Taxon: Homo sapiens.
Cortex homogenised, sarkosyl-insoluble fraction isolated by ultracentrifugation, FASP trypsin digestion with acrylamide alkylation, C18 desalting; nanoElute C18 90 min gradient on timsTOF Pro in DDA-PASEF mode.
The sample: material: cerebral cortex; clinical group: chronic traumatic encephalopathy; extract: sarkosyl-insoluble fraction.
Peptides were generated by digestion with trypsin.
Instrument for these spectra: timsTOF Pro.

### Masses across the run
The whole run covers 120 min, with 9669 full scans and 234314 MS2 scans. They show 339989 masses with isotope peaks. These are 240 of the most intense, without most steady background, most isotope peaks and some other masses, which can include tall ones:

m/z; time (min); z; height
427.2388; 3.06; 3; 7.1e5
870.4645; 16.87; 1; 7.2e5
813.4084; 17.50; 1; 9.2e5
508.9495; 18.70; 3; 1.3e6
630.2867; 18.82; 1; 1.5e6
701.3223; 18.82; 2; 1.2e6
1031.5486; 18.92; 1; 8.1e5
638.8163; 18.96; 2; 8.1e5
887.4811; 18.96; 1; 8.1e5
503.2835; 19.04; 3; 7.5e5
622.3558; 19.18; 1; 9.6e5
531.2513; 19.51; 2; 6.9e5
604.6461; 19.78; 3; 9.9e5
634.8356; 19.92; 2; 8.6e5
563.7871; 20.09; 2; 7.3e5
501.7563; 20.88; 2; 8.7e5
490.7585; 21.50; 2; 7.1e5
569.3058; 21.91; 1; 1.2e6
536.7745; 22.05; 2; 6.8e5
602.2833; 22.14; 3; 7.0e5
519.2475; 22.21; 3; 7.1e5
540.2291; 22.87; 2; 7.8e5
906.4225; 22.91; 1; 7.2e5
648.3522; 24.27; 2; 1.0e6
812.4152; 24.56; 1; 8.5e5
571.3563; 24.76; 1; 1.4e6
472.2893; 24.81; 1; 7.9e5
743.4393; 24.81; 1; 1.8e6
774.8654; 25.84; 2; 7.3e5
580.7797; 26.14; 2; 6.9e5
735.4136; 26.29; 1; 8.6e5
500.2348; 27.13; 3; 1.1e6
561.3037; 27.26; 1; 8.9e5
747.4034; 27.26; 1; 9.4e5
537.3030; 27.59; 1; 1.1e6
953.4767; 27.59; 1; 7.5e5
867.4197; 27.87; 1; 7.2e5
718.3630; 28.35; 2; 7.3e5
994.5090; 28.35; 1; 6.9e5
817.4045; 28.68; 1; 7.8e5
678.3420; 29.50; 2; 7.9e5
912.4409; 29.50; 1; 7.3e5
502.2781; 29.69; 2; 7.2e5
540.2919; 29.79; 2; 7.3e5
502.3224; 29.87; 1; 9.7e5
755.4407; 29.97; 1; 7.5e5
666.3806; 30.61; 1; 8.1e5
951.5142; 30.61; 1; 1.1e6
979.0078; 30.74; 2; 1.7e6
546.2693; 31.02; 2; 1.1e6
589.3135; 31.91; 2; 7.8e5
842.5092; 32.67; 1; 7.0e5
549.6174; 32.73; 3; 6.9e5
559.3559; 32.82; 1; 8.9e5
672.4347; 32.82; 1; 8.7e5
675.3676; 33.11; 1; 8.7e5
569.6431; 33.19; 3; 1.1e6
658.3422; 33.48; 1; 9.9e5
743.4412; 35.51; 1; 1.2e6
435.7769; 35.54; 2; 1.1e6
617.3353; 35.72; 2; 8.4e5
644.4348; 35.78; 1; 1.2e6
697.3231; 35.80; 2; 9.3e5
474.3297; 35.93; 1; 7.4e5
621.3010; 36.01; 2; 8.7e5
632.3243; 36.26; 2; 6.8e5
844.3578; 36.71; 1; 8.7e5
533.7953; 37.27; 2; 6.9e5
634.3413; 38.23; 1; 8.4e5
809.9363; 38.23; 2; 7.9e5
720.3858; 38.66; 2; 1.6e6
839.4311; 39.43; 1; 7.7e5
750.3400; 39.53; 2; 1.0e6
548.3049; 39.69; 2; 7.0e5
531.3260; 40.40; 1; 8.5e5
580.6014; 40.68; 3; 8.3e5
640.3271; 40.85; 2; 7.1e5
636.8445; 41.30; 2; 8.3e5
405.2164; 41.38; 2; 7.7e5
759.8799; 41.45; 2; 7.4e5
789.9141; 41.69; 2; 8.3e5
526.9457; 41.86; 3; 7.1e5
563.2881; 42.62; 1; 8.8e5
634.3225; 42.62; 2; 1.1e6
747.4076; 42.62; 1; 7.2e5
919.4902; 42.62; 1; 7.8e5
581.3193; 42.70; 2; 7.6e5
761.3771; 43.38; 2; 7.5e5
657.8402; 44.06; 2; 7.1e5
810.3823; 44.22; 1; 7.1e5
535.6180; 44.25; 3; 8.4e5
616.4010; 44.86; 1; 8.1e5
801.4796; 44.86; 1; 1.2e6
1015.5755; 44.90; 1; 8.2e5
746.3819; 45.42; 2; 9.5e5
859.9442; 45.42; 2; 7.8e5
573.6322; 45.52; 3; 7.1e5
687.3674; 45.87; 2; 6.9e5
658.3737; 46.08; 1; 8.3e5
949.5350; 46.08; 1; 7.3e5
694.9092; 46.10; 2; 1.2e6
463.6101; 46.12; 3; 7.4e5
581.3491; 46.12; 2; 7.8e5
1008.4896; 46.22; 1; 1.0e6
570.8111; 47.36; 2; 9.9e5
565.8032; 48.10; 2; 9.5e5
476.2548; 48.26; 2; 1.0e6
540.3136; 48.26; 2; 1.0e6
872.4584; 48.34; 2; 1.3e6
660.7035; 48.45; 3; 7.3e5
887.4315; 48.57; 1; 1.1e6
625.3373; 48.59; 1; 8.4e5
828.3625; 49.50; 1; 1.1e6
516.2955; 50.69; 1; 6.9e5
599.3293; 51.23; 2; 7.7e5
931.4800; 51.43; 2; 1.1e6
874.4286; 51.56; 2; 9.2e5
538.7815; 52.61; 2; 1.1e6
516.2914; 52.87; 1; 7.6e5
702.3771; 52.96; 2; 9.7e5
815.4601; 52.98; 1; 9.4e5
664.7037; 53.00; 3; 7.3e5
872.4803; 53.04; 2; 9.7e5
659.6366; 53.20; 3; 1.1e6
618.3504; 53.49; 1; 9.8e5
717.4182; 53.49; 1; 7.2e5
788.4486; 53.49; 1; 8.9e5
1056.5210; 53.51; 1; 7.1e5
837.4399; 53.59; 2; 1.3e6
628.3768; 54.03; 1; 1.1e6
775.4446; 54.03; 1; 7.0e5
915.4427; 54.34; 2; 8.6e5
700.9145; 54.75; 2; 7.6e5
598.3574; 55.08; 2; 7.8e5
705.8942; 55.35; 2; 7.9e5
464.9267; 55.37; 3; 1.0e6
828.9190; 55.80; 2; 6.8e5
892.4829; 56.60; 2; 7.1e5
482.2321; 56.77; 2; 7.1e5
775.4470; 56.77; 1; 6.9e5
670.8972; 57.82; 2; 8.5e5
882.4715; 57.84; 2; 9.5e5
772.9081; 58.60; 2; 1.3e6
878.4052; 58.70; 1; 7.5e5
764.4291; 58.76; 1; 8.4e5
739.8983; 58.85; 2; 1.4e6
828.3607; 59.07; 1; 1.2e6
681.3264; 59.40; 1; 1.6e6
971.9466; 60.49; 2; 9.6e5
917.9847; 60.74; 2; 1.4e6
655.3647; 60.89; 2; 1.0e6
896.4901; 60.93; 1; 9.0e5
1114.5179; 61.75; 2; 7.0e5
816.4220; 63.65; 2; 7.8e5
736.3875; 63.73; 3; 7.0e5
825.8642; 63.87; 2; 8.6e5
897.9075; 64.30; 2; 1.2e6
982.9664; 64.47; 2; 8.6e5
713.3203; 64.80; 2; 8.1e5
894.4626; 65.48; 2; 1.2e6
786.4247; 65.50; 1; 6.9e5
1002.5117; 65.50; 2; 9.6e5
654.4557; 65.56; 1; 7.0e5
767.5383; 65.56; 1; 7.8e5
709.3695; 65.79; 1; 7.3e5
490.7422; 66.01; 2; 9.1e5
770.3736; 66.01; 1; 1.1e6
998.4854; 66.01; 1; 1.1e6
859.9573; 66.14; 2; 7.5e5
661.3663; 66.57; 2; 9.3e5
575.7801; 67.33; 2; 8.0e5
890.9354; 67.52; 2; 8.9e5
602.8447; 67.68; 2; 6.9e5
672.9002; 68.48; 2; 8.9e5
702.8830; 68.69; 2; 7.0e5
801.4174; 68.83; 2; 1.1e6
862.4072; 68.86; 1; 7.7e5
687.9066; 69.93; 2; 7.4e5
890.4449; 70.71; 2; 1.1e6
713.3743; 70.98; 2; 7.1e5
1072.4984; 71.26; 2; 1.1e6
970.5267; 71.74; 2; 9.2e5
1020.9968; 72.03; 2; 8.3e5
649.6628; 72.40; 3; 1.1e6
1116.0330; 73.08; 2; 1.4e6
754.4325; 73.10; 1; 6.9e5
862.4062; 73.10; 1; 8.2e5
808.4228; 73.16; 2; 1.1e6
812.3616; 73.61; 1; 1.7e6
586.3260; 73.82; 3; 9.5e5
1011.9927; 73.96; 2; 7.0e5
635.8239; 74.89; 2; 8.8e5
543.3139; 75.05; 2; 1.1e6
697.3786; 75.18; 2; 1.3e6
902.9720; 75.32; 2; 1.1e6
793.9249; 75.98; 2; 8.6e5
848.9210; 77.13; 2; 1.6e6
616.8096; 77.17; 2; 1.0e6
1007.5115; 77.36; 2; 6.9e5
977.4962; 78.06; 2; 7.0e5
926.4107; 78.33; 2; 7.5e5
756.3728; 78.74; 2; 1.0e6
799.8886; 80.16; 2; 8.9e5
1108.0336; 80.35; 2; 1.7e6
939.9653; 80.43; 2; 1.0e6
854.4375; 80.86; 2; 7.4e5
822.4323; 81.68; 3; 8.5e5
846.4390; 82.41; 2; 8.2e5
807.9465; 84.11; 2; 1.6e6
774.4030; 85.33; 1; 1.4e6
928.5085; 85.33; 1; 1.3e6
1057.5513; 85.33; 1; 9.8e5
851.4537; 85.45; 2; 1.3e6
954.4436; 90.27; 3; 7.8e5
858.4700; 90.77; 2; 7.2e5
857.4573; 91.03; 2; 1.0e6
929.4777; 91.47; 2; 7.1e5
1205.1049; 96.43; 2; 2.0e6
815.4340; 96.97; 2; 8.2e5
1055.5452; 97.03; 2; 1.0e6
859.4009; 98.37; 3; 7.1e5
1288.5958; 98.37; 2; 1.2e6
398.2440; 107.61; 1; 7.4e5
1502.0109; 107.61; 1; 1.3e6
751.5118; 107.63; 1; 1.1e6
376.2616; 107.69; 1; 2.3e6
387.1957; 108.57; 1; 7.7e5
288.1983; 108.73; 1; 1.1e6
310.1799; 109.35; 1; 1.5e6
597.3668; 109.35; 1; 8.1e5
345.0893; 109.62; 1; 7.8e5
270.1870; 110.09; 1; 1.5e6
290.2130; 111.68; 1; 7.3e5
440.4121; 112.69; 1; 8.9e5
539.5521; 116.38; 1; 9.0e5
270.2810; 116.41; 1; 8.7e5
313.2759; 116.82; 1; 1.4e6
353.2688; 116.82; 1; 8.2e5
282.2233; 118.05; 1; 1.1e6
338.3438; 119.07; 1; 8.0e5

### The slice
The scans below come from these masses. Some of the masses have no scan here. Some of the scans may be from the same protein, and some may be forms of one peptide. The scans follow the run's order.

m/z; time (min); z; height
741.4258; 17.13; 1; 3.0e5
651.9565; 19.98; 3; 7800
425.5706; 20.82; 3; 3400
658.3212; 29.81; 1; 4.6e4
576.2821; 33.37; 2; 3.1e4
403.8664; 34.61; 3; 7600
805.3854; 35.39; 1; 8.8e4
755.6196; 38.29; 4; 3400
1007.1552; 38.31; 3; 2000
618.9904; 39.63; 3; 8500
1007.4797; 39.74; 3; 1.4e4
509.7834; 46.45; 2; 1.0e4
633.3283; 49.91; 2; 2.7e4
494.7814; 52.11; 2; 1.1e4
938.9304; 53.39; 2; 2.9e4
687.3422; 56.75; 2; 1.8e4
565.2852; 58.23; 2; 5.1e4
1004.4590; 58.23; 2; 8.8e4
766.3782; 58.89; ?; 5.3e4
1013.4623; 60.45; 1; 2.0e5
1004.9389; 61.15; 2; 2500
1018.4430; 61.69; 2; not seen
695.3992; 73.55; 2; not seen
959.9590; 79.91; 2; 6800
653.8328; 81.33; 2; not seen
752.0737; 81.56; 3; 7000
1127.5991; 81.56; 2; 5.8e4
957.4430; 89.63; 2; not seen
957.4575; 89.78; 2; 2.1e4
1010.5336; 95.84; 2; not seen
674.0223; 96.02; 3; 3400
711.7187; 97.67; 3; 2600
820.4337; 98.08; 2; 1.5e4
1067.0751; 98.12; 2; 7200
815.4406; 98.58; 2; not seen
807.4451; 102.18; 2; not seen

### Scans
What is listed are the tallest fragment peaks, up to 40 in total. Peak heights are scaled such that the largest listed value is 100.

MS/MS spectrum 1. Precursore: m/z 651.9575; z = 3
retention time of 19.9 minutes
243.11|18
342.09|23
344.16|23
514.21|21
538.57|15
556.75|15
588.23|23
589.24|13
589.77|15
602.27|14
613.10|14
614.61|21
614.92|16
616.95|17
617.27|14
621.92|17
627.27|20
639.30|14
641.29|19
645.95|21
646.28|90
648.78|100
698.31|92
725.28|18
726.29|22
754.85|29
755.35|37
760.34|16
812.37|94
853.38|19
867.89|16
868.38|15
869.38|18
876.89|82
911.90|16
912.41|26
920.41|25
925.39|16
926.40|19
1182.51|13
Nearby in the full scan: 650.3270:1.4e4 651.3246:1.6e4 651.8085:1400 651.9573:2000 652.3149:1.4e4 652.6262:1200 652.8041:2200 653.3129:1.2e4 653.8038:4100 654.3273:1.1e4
Fragment ions: 243.11 is y2 +HS | 344.16 is y3 +T | 588.23 is y5 +DE | 725.28 is y6 +H | 853.38 is y7 +K | 1182.51 is y10 +AEE | 648.78 is y11(2+) +N | 698.31 is y12(2+) +V | 754.85 is y13(2+) +L | 812.37 is y14(2+) +D | 876.89 is y15(2+) +E | 920.41 is y16(2+) +S | 867.89 is y15-H2O(2+) | 868.38 is y15-NH3(2+) | 911.90 is y16-NH3(2+) | 641.29 is b6-NH3 | 645.95 is precursor-H2O(3+) | 646.28 is precursor-NH3(3+) | 755.35 is y13(2+) M+1 | 912.41 is y16-NH3(2+) M+1
Peptide call: NSEDLVNAEEKHDETHS
Reliability: 99%

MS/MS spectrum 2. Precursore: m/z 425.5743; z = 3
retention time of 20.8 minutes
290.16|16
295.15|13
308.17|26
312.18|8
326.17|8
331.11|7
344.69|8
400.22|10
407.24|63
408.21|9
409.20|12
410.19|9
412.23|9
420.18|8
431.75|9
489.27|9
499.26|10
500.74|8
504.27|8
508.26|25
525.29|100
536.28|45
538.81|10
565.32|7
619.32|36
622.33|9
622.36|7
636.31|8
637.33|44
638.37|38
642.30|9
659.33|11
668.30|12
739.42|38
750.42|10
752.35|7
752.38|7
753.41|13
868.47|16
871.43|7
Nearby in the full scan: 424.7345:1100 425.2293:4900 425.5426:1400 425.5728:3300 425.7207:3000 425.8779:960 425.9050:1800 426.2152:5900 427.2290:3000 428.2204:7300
Fragment ions: 312.18 is y2 +HR | 525.29 is y4 +VN | 638.37 is y5 +L | 739.42 is y6 +T | 868.47 is y7 +E | 308.17 is b3 +HAV | 407.24 is b4 +V | 536.28 is b5 +E | 637.33 is b6 +T | 750.42 is b7 +L | 295.15 is y2-NH3 | 408.21 is y3-H2O | 409.20 is y3-NH3 | 508.26 is y4-NH3 | 290.16 is b3-H2O | 619.32 is b6-H2O
Peptide call: HAVVETLVNHR
Reliability: 99%

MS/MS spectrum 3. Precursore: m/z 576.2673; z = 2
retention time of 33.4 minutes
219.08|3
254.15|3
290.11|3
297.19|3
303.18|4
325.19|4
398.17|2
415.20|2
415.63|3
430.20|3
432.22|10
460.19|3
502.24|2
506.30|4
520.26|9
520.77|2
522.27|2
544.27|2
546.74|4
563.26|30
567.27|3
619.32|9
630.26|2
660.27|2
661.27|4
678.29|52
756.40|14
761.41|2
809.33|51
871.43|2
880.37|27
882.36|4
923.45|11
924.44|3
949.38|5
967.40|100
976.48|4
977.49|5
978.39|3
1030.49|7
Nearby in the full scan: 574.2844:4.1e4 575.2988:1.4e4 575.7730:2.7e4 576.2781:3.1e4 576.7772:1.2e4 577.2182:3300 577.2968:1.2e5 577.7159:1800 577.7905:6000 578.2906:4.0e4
Fragment ions: 303.18 is y2 +QR | 432.22 is y3 +E | 563.26 is y4 +M | 678.29 is y5 +D | 809.33 is y6 +M | 880.37 is y7 +A | 967.40 is y8 +S | 660.27 is y5-H2O | 661.27 is y5-NH3 | 949.38 is y8-H2O | 325.19 is b4-H2O
Peptide call: ALSAMDMEQR
Reliability: 99%

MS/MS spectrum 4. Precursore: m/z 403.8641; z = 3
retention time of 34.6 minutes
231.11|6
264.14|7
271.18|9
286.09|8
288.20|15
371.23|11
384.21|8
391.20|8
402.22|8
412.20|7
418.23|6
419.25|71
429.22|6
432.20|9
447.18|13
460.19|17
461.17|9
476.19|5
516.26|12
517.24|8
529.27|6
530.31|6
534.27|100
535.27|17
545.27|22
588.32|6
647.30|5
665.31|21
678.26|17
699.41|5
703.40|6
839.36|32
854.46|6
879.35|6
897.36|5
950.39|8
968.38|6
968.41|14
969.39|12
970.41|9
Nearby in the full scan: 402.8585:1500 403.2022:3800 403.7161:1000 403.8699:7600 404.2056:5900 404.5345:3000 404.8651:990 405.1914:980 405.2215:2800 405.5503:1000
Fragment ions: 288.20 is y2 +LR | 419.25 is y3 +M | 534.27 is y4 +D | 665.31 is y5 +M | 839.36 is y6 +C[Propionamide] | 968.41 is y7 +E | 371.23 is b3 +LKE | 545.27 is b4 +C[Propionamide] | 271.18 is y2-NH3 | 402.22 is y3-NH3 | 516.26 is y4-H2O | 517.24 is y4-NH3 | 647.30 is y5-H2O | 950.39 is y7-H2O | 476.19 is y7-NH3(2+) | 264.14 is b4-H2O(2+)
Peptide call: LKEC[Propionamide]MDMLR
Reliability: 99%

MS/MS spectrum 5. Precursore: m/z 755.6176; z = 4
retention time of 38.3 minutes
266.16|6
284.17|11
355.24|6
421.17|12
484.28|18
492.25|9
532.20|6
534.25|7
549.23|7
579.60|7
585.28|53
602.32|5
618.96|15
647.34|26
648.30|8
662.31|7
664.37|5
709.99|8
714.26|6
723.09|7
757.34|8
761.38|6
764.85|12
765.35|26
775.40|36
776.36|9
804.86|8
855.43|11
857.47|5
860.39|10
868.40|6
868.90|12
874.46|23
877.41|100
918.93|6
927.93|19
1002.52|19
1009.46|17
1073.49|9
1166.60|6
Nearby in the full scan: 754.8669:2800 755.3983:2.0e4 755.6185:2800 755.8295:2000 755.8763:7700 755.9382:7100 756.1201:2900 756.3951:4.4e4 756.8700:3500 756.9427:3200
Fragment ions: 284.17 is y2 +HK | 855.43 is y7 | 764.85 is y14(2+) | 877.41 is y16(2+) +PQ | 585.28 is y16(3+) | 927.93 is y17(2+) +T | 618.96 is y17(3+) | 1009.46 is y18(2+) +Y | 1073.49 is y19(2+) +Q | 355.24 is b3 +ILQ | 484.28 is b4 +E | 647.34 is b5 +Y | 775.40 is b6 +Q | 874.46 is b7 +V | 1002.52 is b8 +Q | 266.16 is y2-H2O | 868.40 is y16-H2O(2+) | 868.90 is y16-NH3(2+) | 918.93 is y17-H2O(2+) | 421.17 is internal QEY | 492.25 is internal VQYT | 534.25 is internal LQEY | 549.23 is internal QEYQ
Peptide call: ILQEYQVQYTPQGDSDNGKENQTVHK
Reliability: 90%

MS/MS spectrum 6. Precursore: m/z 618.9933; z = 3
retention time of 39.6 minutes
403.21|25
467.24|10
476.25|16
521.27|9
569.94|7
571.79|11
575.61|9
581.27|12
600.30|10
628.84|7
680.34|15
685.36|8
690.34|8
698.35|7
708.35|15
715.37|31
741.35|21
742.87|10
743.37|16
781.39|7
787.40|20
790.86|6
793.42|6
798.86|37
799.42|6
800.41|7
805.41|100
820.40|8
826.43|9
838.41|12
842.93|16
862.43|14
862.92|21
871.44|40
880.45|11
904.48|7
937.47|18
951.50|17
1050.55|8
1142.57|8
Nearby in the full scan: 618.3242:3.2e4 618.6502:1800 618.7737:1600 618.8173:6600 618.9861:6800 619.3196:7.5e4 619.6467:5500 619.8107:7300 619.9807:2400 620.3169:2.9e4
Fragment ions: no assignments
Peptide call: none found

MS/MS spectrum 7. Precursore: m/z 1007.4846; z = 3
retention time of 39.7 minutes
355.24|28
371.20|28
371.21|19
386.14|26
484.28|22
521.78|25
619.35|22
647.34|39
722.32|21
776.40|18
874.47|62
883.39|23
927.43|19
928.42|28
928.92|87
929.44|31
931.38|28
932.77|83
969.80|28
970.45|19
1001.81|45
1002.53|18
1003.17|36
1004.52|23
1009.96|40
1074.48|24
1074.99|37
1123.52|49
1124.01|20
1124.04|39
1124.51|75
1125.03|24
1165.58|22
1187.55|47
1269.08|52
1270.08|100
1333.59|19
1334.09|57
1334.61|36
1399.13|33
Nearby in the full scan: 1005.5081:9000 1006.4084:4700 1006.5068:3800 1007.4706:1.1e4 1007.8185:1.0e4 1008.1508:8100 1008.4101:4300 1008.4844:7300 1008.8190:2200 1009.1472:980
Compared with scan 5, this peptide measures about 0.99 Da heavier. The peaks in common include that scan's b3, b4, b5, b7 and b8. Shifted by that mass, divided by the ion's charge: scan 5's y17(2+) to 928.42, y18(2+) to 1009.96.
Fragment ions: 928.42 is y17(2+) | 1009.96 is y18(2+) +Y | 1123.52 is y20(2+) +VQ | 1187.55 is y21(2+) +Q | 1333.59 is y23(2+) +EY | 355.24 is b3 +ILQ | 484.28 is b4 +E | 647.34 is b5 +Y | 874.47 is b7 +QV | 1002.53 is b8 +Q | 1165.58 is b9 +Y | 1269.08 is b22(2+) | 1074.48 is b19-H2O(2+) | 1074.99 is b19-NH3(2+) | 619.35 is a5 | 1001.81 is precursor-NH3(3+) | 1334.09 is y23(2+) M+1
Peptide call: ILQEYQVQYTPQGDSDN[Deamidated]GKENQTVHK
Reliability: 65%
Competing matches: ILQEYQVQYTPQGDSDNGKEN[Deamidated]QTVHK (prob. 15%); other (prob. 20%)

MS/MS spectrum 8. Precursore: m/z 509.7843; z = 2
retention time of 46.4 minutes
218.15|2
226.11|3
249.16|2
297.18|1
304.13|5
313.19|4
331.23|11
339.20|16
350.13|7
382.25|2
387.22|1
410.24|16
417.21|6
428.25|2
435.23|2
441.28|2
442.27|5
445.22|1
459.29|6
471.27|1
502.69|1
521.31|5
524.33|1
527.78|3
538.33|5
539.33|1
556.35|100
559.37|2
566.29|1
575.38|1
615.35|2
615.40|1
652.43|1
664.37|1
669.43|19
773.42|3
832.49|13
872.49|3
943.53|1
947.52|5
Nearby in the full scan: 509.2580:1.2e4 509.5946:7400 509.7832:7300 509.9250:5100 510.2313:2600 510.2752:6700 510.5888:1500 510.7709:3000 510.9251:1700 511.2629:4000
Fragment ions: 218.15 is y2 +AK | 331.23 is y3 +L | 459.29 is y4 +Q | 556.35 is y5 +P | 669.43 is y6 +I | 832.49 is y7 +Y | 947.52 is y8 +D | 350.13 is b3 +ADY | 441.28 is y4-H2O | 442.27 is y4-NH3 | 313.19 is internal QLA | 339.20 is internal IPQ | 410.24 is internal PQLA
Peptide call: ADYIPQLAK
Reliability: 99%

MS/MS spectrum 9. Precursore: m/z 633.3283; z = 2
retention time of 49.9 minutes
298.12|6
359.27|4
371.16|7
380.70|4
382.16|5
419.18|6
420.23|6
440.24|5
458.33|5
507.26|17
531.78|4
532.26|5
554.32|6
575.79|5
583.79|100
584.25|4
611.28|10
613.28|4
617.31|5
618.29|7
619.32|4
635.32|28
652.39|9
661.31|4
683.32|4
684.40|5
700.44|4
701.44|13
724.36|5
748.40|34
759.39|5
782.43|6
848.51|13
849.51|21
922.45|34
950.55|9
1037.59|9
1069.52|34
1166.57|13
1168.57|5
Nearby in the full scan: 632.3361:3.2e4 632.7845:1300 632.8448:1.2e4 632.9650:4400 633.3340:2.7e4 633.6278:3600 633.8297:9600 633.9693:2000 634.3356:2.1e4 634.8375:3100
Fragment ions: 420.23 is y3 +C[Propionamide]VK | 507.26 is y4 +S | 635.32 is y5 +Q | 748.40 is y6 +L | 922.45 is y7 +C[Propionamide] | 1069.52 is y8 +F | 1166.57 is y9 +P | 583.79 is y9(2+) | 759.39 is b6 | 617.31 is y5-H2O | 618.29 is y5-NH3 | 532.26 is internal PFC[Propionamide]L
Peptide call: VPFC[Propionamide]LQSC[Propionamide]VK
Reliability: 99%

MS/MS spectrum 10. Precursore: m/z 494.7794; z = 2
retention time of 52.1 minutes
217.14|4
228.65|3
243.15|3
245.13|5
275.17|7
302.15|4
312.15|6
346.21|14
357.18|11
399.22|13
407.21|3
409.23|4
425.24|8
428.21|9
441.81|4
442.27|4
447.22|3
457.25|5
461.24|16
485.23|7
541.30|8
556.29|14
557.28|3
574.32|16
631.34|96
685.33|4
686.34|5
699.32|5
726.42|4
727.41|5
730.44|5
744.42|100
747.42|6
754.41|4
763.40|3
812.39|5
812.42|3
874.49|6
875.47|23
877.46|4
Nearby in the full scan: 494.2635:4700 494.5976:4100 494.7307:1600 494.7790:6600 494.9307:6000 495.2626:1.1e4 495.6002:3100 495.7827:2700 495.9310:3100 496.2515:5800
Fragment ions: 275.17 is y3 +AGK | 346.21 is y4 +A | 461.24 is y5 +D | 574.32 is y6 +L | 631.34 is y7 +G | 744.42 is y8 +L | 875.47 is y9 +M | 245.13 is b2 +LM | 726.42 is y8-H2O | 727.41 is y8-NH3 | 217.14 is a2 | 302.15 is internal MLG | 357.18 is internal GLDA | 399.22 is internal LGLD
Peptide call: LMLGLDAAGK
Reliability: 99%

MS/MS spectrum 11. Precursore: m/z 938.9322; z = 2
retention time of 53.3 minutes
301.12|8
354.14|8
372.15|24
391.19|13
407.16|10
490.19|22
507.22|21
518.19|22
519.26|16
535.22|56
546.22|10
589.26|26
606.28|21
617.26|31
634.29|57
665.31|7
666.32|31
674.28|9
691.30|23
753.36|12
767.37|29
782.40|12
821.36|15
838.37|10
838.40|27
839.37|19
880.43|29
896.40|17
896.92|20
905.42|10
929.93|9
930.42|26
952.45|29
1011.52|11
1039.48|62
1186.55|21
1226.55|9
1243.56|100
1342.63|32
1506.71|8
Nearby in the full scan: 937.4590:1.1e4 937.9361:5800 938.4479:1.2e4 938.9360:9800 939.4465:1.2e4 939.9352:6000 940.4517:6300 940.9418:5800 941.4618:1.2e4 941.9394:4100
Fragment ions: 391.19 is y3 +SER | 519.26 is y4 +Q | 666.32 is y5 +F | 767.37 is y6 +T | 838.40 is y7 +A | 952.45 is y8 +N | 1039.48 is y9 +S | 1186.55 is y10 +F | 1243.56 is y11 +G | 1342.63 is y12 +V | 753.36 is y13(2+) +Y | 372.15 is b4 | 535.22 is b5 +Y | 634.29 is b6 +V | 691.30 is b7 +G | 838.37 is b8 +F | 1226.55 is y11-NH3 | 354.14 is b4-H2O | 518.19 is b5-NH3 | 617.26 is b6-NH3 | 674.28 is b7-NH3 | 821.36 is b8-NH3 | 507.22 is a5 | 606.28 is a6 | 929.93 is precursor-H2O(2+) | 930.42 is precursor-NH3(2+) | 301.12 is internal GNE | 407.16 is internal NEY
Peptide call: AGNEYVGFSNATFQSER
Reliability: 99%

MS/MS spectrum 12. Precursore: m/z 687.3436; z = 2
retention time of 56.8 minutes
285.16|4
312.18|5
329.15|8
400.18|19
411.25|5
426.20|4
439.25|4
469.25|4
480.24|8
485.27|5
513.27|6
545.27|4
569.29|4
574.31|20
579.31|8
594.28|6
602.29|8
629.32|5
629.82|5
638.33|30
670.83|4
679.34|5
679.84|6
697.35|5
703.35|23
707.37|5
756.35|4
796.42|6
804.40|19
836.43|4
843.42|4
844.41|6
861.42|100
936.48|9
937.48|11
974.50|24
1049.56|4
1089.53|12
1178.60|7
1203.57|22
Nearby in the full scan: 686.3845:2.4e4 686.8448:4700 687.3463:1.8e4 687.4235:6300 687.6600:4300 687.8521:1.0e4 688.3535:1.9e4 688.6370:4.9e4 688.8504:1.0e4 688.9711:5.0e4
Fragment ions: 312.18 is y2 +HR | 411.25 is y3 +V | 574.31 is y4 +Y | 703.35 is y5 +E | 804.40 is y6 +T | 861.42 is y7 +G | 974.50 is y8 +L | 1089.53 is y9 +D | 545.27 is y9(2+) | 1203.57 is y10 +N | 602.29 is y10(2+) | 285.16 is b3 +AVN | 400.18 is b4 +D | 513.27 is b5 +L | 843.42 is y7-H2O | 844.41 is y7-NH3 | 329.15 is internal VND
Peptide call: AVNDLGTEYVHR
Reliability: 99%

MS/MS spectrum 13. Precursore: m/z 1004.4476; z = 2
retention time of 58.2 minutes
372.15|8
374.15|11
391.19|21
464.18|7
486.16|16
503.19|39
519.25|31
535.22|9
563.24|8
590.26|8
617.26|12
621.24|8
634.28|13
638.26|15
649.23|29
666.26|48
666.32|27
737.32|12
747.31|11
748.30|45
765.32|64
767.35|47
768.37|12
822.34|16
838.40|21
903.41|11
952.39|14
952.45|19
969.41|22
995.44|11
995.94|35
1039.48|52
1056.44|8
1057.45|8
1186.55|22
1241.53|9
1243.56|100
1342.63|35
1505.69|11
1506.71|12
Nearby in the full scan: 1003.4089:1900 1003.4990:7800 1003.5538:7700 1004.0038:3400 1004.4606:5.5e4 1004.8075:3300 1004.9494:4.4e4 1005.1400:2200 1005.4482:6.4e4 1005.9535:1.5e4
Against scan 11, this peptide measures about 131.03 Da heavier. Shared peaks include that scan's y4, y5, y7, y8, y9, y10, y11 and y12. Moved by the same mass: scan 11's b4 to 503.19 (b5 here), b5 to 666.26 (b6 here), b6 to 765.32 (b7 here), b7 to 822.34 (b8 here), b8 to 969.41 (b9 here).
Fragment ions: 391.19 is y3 +SER | 519.25 is y4 +Q | 666.32 is y5 +F | 838.40 is y7 +AT | 952.45 is y8 +N | 1039.48 is y9 +S | 1186.55 is y10 +F | 1243.56 is y11 +G | 1342.63 is y12 +V | 1505.69 is y13 +Y | 903.41 is y16(2+) +GNE | 374.15 is b4 | 503.19 is b5 +E | 666.26 is b6 +Y | 765.32 is b7 +V | 822.34 is b8 +G | 969.41 is b9 +F | 1056.44 is b10 +S | 1241.53 is b12 +NA | 486.16 is b5-NH3 | 649.23 is b6-NH3 | 747.31 is b7-H2O | 748.30 is b7-NH3 | 952.39 is b9-NH3 | 638.26 is a6 | 737.32 is a7 | 995.44 is precursor-H2O(2+) | 995.94 is precursor-NH3(2+) | 372.15 is internal AGNE | 464.18 is internal GNEY | 1057.45 is b10 M+1
Peptide call: MAGNEYVGFSNATFQSER
Reliability: 99%

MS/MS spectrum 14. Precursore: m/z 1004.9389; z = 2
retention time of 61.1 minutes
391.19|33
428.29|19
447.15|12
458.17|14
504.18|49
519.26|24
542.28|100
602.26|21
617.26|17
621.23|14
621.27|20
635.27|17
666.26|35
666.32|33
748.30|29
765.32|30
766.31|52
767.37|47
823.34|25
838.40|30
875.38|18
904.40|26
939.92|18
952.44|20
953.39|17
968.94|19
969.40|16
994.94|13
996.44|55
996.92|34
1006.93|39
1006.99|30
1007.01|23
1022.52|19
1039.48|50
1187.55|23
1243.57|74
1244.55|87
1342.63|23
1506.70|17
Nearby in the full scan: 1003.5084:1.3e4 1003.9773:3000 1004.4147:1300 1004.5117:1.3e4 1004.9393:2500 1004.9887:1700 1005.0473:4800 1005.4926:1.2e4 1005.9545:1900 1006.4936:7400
Against scan 13, the neutral mass is about 0.98 Da heavier. Shared peaks include that scan's y3, y4, y5, y7, y8, y9, y11 and y12. Moved by the same mass: scan 13's b5 to 504.18, b7 to 766.31, b8 to 823.34.
Fragment ions: 391.19 is y3 +SER | 519.26 is y4 +Q | 666.32 is y5 +F | 767.37 is y6 +T | 838.40 is y7 +A | 952.44 is y8 +N | 1039.48 is y9 +S | 1243.57 is y11 +GF | 1342.63 is y12 +V | 875.38 is y15(2+) +N[Deamidated]EY | 504.18 is b5 | 766.31 is b7 +YV | 823.34 is b8 +G | 748.30 is b7-H2O | 953.39 is b9-NH3 | 996.44 is precursor-NH3(2+)
Peptide call: MAGN[Deamidated]EYVGFSNATFQSER
Reliability: 80%
Competing matches: MAGNEYVGFSNATFQSER with an M+1 precursor (prob. 10%)

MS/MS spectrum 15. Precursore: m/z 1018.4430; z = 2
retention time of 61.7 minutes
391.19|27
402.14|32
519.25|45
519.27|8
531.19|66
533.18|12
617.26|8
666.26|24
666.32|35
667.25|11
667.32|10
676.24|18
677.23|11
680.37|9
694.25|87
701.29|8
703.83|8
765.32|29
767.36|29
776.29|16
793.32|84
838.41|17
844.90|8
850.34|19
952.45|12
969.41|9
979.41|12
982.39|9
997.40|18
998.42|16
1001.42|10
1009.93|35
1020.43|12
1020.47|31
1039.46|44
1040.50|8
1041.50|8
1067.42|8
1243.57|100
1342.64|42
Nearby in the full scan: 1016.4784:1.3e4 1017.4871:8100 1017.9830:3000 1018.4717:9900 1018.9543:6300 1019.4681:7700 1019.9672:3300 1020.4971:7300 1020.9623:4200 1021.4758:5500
Compared with scan 13, this peptide measures about 27.99 Da heavier. Recurring here: scan 13's y3, y4, y5, y7, y8, y11 and y12. Shifted by that mass: that scan's b4 to 402.14, b5 to 531.19, b6 to 694.25, b7 to 793.32, b8 to 850.34.
Fragment ions: 391.19 is y3 +SER | 519.25 is y4 +Q | 666.32 is y5 +F | 767.36 is y6 +T | 838.41 is y7 +A | 952.45 is y8 +N | 1243.57 is y11 +GFS | 1342.64 is y12 +V | 402.14 is b4 | 531.19 is b5 +E | 694.25 is b6 +Y | 793.32 is b7 +V | 850.34 is b8 +G | 997.40 is b9 +F | 676.24 is b6-H2O | 677.23 is b6-NH3 | 776.29 is b7-NH3 | 765.32 is a7 | 969.41 is a9 | 1009.93 is precursor-NH3(2+)
Peptide call: [Formyl]-MAGNEYVGFSNATFQSER
Reliability: 80%
Competing matches: other (prob. 20%)

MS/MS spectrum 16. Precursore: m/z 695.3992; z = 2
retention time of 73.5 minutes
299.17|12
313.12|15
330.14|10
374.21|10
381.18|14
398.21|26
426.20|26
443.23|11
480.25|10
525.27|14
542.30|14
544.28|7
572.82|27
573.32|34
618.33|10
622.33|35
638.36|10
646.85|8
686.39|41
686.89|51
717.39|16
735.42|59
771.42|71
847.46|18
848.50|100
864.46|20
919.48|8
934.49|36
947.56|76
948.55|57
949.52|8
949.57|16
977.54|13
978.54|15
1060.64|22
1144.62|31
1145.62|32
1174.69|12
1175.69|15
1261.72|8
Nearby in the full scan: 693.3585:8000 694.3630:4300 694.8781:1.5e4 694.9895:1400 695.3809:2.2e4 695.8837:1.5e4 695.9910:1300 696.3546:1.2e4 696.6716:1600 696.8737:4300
Fragment ions: 622.33 is y5 | 735.42 is y6 +L | 848.50 is y7 +L | 947.56 is y8 +V | 1060.64 is y9 +I | 1174.69 is y10 +N | 1261.72 is y11 +S | 330.14 is b3 +QSN | 443.23 is b4 +I | 542.30 is b5 +V | 313.12 is b3-NH3 | 426.20 is b4-NH3 | 525.27 is b5-NH3 | 638.36 is b6-NH3 | 686.39 is precursor-H2O(2+) | 686.89 is precursor-NH3(2+) | 1175.69 is y10 M+1
Peptide call: QSNIVLLTQAFR
Reliability: 99%

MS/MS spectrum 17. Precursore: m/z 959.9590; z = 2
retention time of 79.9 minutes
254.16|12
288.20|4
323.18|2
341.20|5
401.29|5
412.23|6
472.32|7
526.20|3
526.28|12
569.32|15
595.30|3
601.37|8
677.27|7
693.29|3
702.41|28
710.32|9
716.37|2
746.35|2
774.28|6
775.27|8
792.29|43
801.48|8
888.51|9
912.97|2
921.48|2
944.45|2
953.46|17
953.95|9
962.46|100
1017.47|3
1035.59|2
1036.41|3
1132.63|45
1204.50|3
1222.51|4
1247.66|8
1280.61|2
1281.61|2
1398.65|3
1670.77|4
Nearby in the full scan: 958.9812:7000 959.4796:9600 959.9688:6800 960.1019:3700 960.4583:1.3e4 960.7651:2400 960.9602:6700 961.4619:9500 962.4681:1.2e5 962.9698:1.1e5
Fragment ions: 1017.47 is y9 | 746.35 is b6 | 953.46 is b9-H2O
Peptide call: FSPDLWGVS[Dehydrated]VC[Propionamide]TVDGQR
Reliability: 15%
Competing matches: FSPDLWGVSVC[Propionamide]T[Dehydrated]VDGQR (prob. 10%); FSPDLWGVSVC[Propionamide]TVD[Dehydrated]GQR (prob. 5%); other (prob. 70%)

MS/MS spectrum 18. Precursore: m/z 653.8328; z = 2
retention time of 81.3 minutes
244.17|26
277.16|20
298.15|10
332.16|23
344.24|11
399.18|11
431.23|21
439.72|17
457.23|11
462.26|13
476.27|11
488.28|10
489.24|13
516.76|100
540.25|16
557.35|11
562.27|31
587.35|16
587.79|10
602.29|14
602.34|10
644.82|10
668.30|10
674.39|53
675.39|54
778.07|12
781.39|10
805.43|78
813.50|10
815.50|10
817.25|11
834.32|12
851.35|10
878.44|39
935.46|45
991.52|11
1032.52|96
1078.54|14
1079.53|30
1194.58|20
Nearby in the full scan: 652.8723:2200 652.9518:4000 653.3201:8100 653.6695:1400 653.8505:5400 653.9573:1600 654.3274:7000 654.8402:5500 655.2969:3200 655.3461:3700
Fragment ions: 244.17 is y2 +PK | 587.35 is y5 +IMV | 674.39 is y6 +S | 805.43 is y7 +M | 991.52 is y8 +W | 1078.54 is y9 +S | 644.82 is precursor-H2O(2+) | 332.16 is internal MSI
Peptide call: IDSWMSIMVPK
Reliability: 99%

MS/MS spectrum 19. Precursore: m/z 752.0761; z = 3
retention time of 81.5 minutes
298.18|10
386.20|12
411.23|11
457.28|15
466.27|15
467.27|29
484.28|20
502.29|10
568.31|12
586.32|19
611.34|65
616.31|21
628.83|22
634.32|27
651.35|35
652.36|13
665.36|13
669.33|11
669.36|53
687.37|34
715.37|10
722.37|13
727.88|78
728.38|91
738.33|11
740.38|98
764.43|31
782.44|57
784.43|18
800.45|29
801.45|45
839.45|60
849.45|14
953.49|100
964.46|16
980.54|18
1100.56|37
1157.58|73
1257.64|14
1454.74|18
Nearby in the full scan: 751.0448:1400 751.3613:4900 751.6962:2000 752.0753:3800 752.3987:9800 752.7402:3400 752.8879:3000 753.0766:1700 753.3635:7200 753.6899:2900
Fragment ions: 411.23 is y3 +TYK | 611.34 is y5 +TV | 740.38 is y6 +E | 839.45 is y7 +V | 953.49 is y8 +N | 1100.56 is y9 +F | 1157.58 is y10 +G | 628.83 is y11(2+) +V | 1454.74 is y13 +PT | 727.88 is y13(2+) | 784.43 is y14(2+) +I | 386.20 is b4 | 586.32 is b6 +VT | 687.37 is b7 +T | 800.45 is b8 +I | 722.37 is y6-H2O | 467.27 is b5-H2O | 568.31 is b6-H2O | 669.36 is b7-H2O | 782.44 is b8-H2O | 980.54 is b10-H2O | 298.18 is internal PTV | 616.31 is internal PTVGFN | 728.38 is y13(2+) M+1
Peptide call: LGQSVTTIPTVGFNVETVTYK
Reliability: 99%

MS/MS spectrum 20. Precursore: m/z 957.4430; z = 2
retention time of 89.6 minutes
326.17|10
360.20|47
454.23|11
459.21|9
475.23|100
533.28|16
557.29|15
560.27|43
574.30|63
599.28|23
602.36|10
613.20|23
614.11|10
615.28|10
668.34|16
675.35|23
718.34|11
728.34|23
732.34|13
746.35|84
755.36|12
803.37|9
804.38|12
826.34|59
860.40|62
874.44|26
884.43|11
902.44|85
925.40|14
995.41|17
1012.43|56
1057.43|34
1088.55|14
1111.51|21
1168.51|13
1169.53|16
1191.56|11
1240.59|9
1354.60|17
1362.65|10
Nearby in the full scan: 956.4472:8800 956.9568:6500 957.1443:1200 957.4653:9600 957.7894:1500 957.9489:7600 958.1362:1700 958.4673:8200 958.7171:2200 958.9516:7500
Fragment ions: 360.20 is y3 +GQR | 475.23 is y4 +D | 574.30 is y5 +V | 675.35 is y6 +T | 826.34 is y7 +C[Trioxidation] | 925.40 is y8 +V | 1012.43 is y9 +S | 1111.51 is y10 +V | 1168.51 is y11 +G | 1354.60 is y12 +W | 560.27 is b5 | 746.35 is b6 +W | 803.37 is b7 +G | 902.44 is b8 +V | 1088.55 is b10 +SV | 995.41 is y9-NH3 | 728.34 is b6-H2O | 884.43 is b8-H2O | 326.17 is internal PDL | 668.34 is internal PDLWGV
Peptide call: FSPDLWGVSVC[Trioxidation]TVDGQR
Reliability: 90%

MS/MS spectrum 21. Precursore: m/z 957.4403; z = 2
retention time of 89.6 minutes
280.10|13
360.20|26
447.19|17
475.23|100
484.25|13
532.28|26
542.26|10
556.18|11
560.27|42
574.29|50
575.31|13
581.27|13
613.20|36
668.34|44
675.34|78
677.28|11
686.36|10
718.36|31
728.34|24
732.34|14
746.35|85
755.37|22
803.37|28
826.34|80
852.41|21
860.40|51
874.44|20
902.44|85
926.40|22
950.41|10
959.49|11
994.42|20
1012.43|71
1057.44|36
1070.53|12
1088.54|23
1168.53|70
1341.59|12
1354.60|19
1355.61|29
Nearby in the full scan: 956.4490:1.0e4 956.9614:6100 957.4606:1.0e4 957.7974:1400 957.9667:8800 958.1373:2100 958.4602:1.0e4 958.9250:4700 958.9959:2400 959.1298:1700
The same precursor as scan 20 and at about the same time. The peaks in common include scan 20's y3, y4, y5, y6, y7, y9, y11 and y12.
Fragment ions: 360.20 is y3 +GQR | 475.23 is y4 +D | 574.29 is y5 +V | 675.34 is y6 +T | 826.34 is y7 +C[Trioxidation] | 1012.43 is y9 +SV | 1168.53 is y11 +GV | 1354.60 is y12 +W | 447.19 is b4 | 560.27 is b5 +L | 746.35 is b6 +W | 803.37 is b7 +G | 902.44 is b8 +V | 1088.54 is b10 +SV | 994.42 is y9-H2O | 542.26 is b5-H2O | 728.34 is b6-H2O | 1070.53 is b10-H2O | 532.28 is a5 | 668.34 is internal PDLWGV | 1355.61 is y12 M+1
Peptide call: FSPDLWGVSVC[Trioxidation]TVDGQR
Reliability: 90%

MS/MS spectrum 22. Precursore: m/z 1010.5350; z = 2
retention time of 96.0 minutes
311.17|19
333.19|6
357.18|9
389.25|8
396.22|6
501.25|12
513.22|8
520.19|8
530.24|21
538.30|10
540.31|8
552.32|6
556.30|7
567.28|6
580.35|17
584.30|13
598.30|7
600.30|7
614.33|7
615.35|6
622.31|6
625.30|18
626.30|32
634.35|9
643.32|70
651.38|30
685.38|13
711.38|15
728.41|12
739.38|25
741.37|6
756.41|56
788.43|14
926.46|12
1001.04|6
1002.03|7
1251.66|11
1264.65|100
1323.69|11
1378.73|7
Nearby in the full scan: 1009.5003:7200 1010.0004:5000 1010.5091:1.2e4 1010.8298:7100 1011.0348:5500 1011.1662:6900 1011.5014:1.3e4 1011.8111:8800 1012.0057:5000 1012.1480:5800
Fragment ions: 333.19 is y2 +WK | 625.30 is y4 +YE | 926.46 is y7 +TSI | 584.30 is y9(2+) +QI | 1264.65 is y10 +P | 530.24 is b5 | 643.32 is b6 +L | 756.41 is b7 +I | 626.30 is b6-NH3 | 739.38 is b7-NH3 | 1378.73 is b13-NH3 | 728.41 is a7 | 1002.03 is precursor-NH3(2+) | 501.25 is internal C[Propionamide]VNL
Peptide call: AAC[Propionamide]VNLIPQITSIYEWK
Reliability: 90%

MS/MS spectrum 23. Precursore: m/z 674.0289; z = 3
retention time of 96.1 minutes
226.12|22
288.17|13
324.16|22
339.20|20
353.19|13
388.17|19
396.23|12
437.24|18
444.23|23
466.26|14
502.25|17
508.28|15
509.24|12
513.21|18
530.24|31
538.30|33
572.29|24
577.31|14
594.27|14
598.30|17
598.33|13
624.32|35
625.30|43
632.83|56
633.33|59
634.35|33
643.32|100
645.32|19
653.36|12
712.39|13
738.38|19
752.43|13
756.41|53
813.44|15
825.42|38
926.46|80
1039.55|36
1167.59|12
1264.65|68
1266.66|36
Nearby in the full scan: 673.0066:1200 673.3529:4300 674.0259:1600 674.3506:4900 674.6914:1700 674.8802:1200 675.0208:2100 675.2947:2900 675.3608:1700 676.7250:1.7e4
Same neutral mass as scan 22, in a different charge state and at about the same time. Recurring here: scan 22's b5, b6, b7, y4, y7 and y10.
Fragment ions: 625.30 is y4 | 738.38 is y5 +I | 825.42 is y6 +S | 926.46 is y7 +T | 1039.55 is y8 +I | 1167.59 is y9 +Q | 1264.65 is y10 +P | 632.83 is y10(2+) | 530.24 is b5 | 643.32 is b6 +L | 756.41 is b7 +I | 444.23 is y3-H2O | 624.32 is y10-NH3(2+) | 513.21 is b5-NH3 | 339.20 is internal IPQ | 388.17 is internal C[Propionamide]VN | 633.33 is y10(2+) M+1
Peptide call: AAC[Propionamide]VNLIPQITSIYEWK
Reliability: 99%

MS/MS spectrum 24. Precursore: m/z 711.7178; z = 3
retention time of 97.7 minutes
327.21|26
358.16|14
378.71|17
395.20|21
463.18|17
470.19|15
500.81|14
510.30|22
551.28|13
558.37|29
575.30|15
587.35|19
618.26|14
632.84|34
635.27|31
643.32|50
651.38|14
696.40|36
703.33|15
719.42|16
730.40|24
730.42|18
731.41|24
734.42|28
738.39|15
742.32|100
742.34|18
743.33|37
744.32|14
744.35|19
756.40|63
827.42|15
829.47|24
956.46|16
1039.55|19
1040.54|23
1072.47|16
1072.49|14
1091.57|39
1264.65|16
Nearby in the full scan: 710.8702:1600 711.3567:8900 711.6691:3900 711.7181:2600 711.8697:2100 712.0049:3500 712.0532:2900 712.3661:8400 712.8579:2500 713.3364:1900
Relative to scan 23, the neutral mass is about 113.07 Da heavier. Shared peaks include scan 23's y5, y8, y10 and y10(2+). Shifted by that mass: scan 23's b6 to 756.40 (b7 here).
Fragment ions: 738.39 is y5 | 1039.55 is y8 +ITS | 1264.65 is y10 +PQ | 632.84 is y10(2+) | 643.32 is b6 | 756.40 is b7 +L | 575.30 is y9-H2O(2+)
Peptide call: LAAC[Propionamide]VNLIPQITSIYEWK
Reliability: 90%

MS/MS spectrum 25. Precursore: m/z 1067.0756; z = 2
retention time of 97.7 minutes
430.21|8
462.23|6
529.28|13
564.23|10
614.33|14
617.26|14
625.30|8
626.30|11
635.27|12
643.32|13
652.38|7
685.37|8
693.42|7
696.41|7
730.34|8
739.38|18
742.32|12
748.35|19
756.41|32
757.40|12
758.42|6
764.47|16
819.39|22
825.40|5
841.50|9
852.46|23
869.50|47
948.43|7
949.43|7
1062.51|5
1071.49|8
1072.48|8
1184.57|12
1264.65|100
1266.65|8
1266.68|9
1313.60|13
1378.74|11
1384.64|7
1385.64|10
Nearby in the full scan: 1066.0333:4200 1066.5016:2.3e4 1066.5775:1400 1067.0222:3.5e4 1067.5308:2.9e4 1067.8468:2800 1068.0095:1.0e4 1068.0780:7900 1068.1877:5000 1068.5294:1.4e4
The same neutral mass as scan 24, at another charge and at about the same time. Recurring here: that scan's b6, b7 and y10.
Fragment ions: 462.23 is y3 +EWK | 625.30 is y4 +Y | 825.40 is y6 +SI | 1264.65 is y10 | 852.46 is y14(2+) | 430.21 is b4 | 529.28 is b5 +V | 643.32 is b6 +N | 756.41 is b7 +L | 869.50 is b8 +I | 626.30 is b6-NH3 | 739.38 is b7-NH3 | 1378.74 is b13-NH3 | 841.50 is a8
Peptide call: LAAC[Propionamide]VNLIPQITSIYEWK
Reliability: 90%
Apparently also in the isolation window: TAFDEAIAELDTLSEESYK [z=2] - 564.23 is b5 | 635.27 is b6 | 742.32 is y6 | 748.35 is b7 | 819.39 is b8 | 948.43 is b9 | 1071.49 is y9 | 1184.57 is y10 | 1384.64 is y12

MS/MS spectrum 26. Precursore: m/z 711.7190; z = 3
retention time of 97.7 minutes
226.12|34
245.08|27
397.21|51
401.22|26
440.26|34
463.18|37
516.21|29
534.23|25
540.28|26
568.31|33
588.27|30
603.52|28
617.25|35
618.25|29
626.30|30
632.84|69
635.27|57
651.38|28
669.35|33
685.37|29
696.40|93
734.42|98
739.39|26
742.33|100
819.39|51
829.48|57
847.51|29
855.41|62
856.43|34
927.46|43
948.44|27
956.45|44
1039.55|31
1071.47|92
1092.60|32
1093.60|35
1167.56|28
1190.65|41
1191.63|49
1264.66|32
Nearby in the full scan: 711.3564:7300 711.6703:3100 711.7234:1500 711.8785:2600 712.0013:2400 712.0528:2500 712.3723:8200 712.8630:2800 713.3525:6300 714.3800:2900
Same precursor as scan 24 and at about the same time. Recurring here: scan 24's y8, y10 and y10(2+).
Fragment ions: 1039.55 is y8 | 1264.66 is y10 +PQ | 632.84 is y10(2+) | 626.30 is b6-NH3 | 739.39 is b7-NH3 | 1190.65 is b11-NH3
Peptide call: LAAC[Propionamide]VNLIPQITSIYEWK
Reliability: 60%
Competing matches: other (prob. 40%)
Apparently also in the isolation window: TAFDEAIAELDTLSEESYK [z=3] - 635.27 is b6 | 742.33 is y6 | 819.39 is b8 | 855.41 is y7 | 948.44 is b9 | 956.45 is y8

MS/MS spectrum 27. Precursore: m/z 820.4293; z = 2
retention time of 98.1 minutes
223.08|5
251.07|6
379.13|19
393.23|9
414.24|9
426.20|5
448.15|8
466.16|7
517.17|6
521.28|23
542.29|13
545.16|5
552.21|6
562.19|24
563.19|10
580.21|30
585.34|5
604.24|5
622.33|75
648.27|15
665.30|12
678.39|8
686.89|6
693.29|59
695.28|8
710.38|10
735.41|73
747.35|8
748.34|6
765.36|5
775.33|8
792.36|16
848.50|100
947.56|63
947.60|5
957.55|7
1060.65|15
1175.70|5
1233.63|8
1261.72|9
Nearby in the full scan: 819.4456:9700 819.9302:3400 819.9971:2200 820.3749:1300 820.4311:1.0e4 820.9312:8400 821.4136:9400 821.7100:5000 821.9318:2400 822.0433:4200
Against scan 16, this peptide measures about 250.06 Da heavier. Recurring here: that scan's y5, y6, y7, y8, y9 and y11. Shifted by that mass: that scan's b3 to 580.21 (b5 here), b4 to 693.29 (b6 here), b5 to 792.36 (b7 here).
Fragment ions: 393.23 is y3 +AFR | 521.28 is y4 +Q | 622.33 is y5 +T | 735.41 is y6 +L | 848.50 is y7 +L | 947.56 is y8 +V | 1060.65 is y9 +I | 1261.72 is y11 +SN | 251.07 is b2 +C[Trioxidation]V | 379.13 is b3 +Q | 466.16 is b4 +S | 580.21 is b5 +N | 693.29 is b6 +I | 792.36 is b7 +V | 686.89 is y12-NH3(2+) | 448.15 is b4-H2O | 562.19 is b5-H2O | 563.19 is b5-NH3 | 775.33 is b7-NH3 | 223.08 is a2 | 552.21 is a5 | 665.30 is a6 | 414.24 is internal SNIV
Peptide call: C[Trioxidation]VQSNIVLLTQAFR
Reliability: 85%
Competing matches: other (prob. 15%)

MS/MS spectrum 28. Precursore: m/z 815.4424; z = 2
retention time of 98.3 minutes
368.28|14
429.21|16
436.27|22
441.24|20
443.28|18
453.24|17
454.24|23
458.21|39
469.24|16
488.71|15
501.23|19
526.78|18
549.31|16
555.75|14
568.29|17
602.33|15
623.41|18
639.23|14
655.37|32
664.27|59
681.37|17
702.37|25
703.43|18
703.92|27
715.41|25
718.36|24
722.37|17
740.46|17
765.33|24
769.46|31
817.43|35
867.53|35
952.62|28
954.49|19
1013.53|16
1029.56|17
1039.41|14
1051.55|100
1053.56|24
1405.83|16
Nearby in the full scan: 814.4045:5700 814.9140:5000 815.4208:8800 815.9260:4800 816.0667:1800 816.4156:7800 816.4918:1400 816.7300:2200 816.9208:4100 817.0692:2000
Fragment ions: 664.27 is y6 | 429.21 is b6 | 655.37 is b8 +IL | 867.53 is b10 +LV
Peptide call: SGVAGGILLVVPNVM[Oxidation]GM
Reliability: 55%
Competing matches: SGVAGGILLVVP[Oxidation]NVMGM (prob. 5%); other (prob. 40%)

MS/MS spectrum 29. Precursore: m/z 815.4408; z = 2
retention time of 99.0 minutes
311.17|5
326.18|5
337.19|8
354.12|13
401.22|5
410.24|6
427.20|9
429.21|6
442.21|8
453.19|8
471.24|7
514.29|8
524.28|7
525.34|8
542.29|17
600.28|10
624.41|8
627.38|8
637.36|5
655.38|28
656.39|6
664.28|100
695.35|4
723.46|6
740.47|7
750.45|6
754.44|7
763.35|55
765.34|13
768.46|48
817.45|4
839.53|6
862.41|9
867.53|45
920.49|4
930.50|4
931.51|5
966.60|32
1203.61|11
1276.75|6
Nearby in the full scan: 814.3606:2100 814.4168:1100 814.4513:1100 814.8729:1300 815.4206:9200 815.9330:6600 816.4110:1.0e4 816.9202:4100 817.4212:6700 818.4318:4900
Fragment ions: 354.12 is y3 +M[Oxidation]GM | 453.19 is y4 +V | 664.28 is y6 +PN | 763.35 is y7 +V | 862.41 is y8 +V | 429.21 is b6 | 542.29 is b7 +I | 655.38 is b8 +L | 768.46 is b9 +L | 867.53 is b10 +V | 966.60 is b11 +V | 1276.75 is b14 +PNV | 600.28 is y6-CH4SO | 524.28 is b7-H2O | 637.36 is b8-H2O | 750.45 is b9-H2O | 514.29 is a7 | 627.38 is a8 | 740.47 is a9 | 839.53 is a10 | 410.24 is internal VVPN
Peptide call: SGVAGGILLVVPNVM[Oxidation]GM
Reliability: 75%
Competing matches: SGVAGGILLVVPNVMGM[Oxidation] (prob. 20%)

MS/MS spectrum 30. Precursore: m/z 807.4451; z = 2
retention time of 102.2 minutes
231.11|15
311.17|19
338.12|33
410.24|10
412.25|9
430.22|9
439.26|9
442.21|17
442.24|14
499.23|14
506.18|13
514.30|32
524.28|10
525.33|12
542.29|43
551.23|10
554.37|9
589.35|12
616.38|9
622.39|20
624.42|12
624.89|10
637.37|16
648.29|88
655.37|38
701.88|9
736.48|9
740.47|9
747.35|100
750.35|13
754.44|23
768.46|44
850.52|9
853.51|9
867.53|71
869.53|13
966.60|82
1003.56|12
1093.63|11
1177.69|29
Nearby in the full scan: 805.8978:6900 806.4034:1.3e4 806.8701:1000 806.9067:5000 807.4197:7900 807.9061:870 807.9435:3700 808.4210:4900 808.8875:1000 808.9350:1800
Fragment ions: 338.12 is y3 +MGM | 551.23 is y5 +NV | 648.29 is y6 +P | 747.35 is y7 +V | 542.29 is b7 | 655.37 is b8 +L | 768.46 is b9 +L | 867.53 is b10 +V | 966.60 is b11 +V | 1177.69 is b13 +PN | 524.28 is b7-H2O | 637.37 is b8-H2O | 740.47 is a9 | 231.11 is internal VM | 311.17 is internal VPN | 410.24 is internal VVPN | 442.21 is internal PNVM | 499.23 is internal PNVMG
Peptide call: SGVAGGILLVVPNVMGM
Reliability: 99%

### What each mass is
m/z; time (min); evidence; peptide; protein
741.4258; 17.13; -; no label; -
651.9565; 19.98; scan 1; NSEDLVNAEEKHDETHS; PDE1A
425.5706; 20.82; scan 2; HAVVETLVNHR; SNX1
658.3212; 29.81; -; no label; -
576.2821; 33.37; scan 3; ALSAMDMEQR; GLS
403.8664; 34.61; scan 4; LKEC[Propionamide]MDMLR; GLS
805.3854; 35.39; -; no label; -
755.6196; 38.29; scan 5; ILQEYQVQYTPQGDSDNGKENQTVHK; GLS
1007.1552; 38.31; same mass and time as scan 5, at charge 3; ILQEYQVQYTPQGDSDNGKENQTVHK; GLS
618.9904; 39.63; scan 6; no label; -
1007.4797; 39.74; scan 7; ILQEYQVQYTPQGDSDN[Deamidated]GKENQTVHK (uncertain); GLS, if the peptide is right
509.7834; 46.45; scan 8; ADYIPQLAK; GLS
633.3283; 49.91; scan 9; VPFC[Propionamide]LQSC[Propionamide]VK; GLS
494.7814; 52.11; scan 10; LMLGLDAAGK; ARF6
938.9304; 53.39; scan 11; AGNEYVGFSNATFQSER; GLS
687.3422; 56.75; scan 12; AVNDLGTEYVHR; GLS
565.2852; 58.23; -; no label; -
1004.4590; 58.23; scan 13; MAGNEYVGFSNATFQSER; GLS
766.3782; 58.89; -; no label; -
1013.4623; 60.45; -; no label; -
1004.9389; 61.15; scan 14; MAGN[Deamidated]EYVGFSNATFQSER (uncertain); GLS
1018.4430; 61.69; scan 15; [Formyl]-MAGNEYVGFSNATFQSER (uncertain); GLS, if the peptide is right
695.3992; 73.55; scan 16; QSNIVLLTQAFR; GLS
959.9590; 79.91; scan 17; FSPDLWGVS[Dehydrated]VC[Propionamide]TVDGQR (only a guess); GLS, if the peptide is right
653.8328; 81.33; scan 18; IDSWMSIMVPK; SERPINE2
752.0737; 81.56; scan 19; LGQSVTTIPTVGFNVETVTYK; ARF6
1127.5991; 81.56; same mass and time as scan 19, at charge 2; LGQSVTTIPTVGFNVETVTYK; ARF6
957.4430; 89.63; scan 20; FSPDLWGVSVC[Trioxidation]TVDGQR; GLS
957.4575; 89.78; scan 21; FSPDLWGVSVC[Trioxidation]TVDGQR; GLS
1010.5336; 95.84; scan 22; AAC[Propionamide]VNLIPQITSIYEWK; CUTA
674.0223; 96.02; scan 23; AAC[Propionamide]VNLIPQITSIYEWK; CUTA
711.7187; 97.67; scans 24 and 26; LAAC[Propionamide]VNLIPQITSIYEWK; CUTA
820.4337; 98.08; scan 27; C[Trioxidation]VQSNIVLLTQAFR; GLS
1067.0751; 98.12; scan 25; LAAC[Propionamide]VNLIPQITSIYEWK; CUTA
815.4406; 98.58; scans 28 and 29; SGVAGGILLVVPNVM[Oxidation]GM (site uncertain); GLS
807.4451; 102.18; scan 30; SGVAGGILLVVPNVMGM; GLS

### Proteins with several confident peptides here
- Scans 3, 4, 5, 8, 9, 11, 12, 13, 14, 16, 20, 21, 27, 29 and 30: 12 peptides of Glutaminase kidney isoform, mitochondrial (GLS, O94925). These scans cover residues 175-183, 203-216, 247-272, 280-289, 296-307, 365-382, 482-498, 573-582 and 638-663 of its 669 residues. Scans 7, 15, 17 and 28 may belong here too.
- Scans 10 and 19: 2 peptides of ADP-ribosylation factor 6 (ARF6, P62330). These scans cover residues 17-26 and 35-55 of its 175 residues.
- Scans 22, 23, 24 and 25: 2 peptides of Protein CutA (CUTA, O60888). These scans cover residues 93-110 of its 179 residues. Scan 26 may belong here too.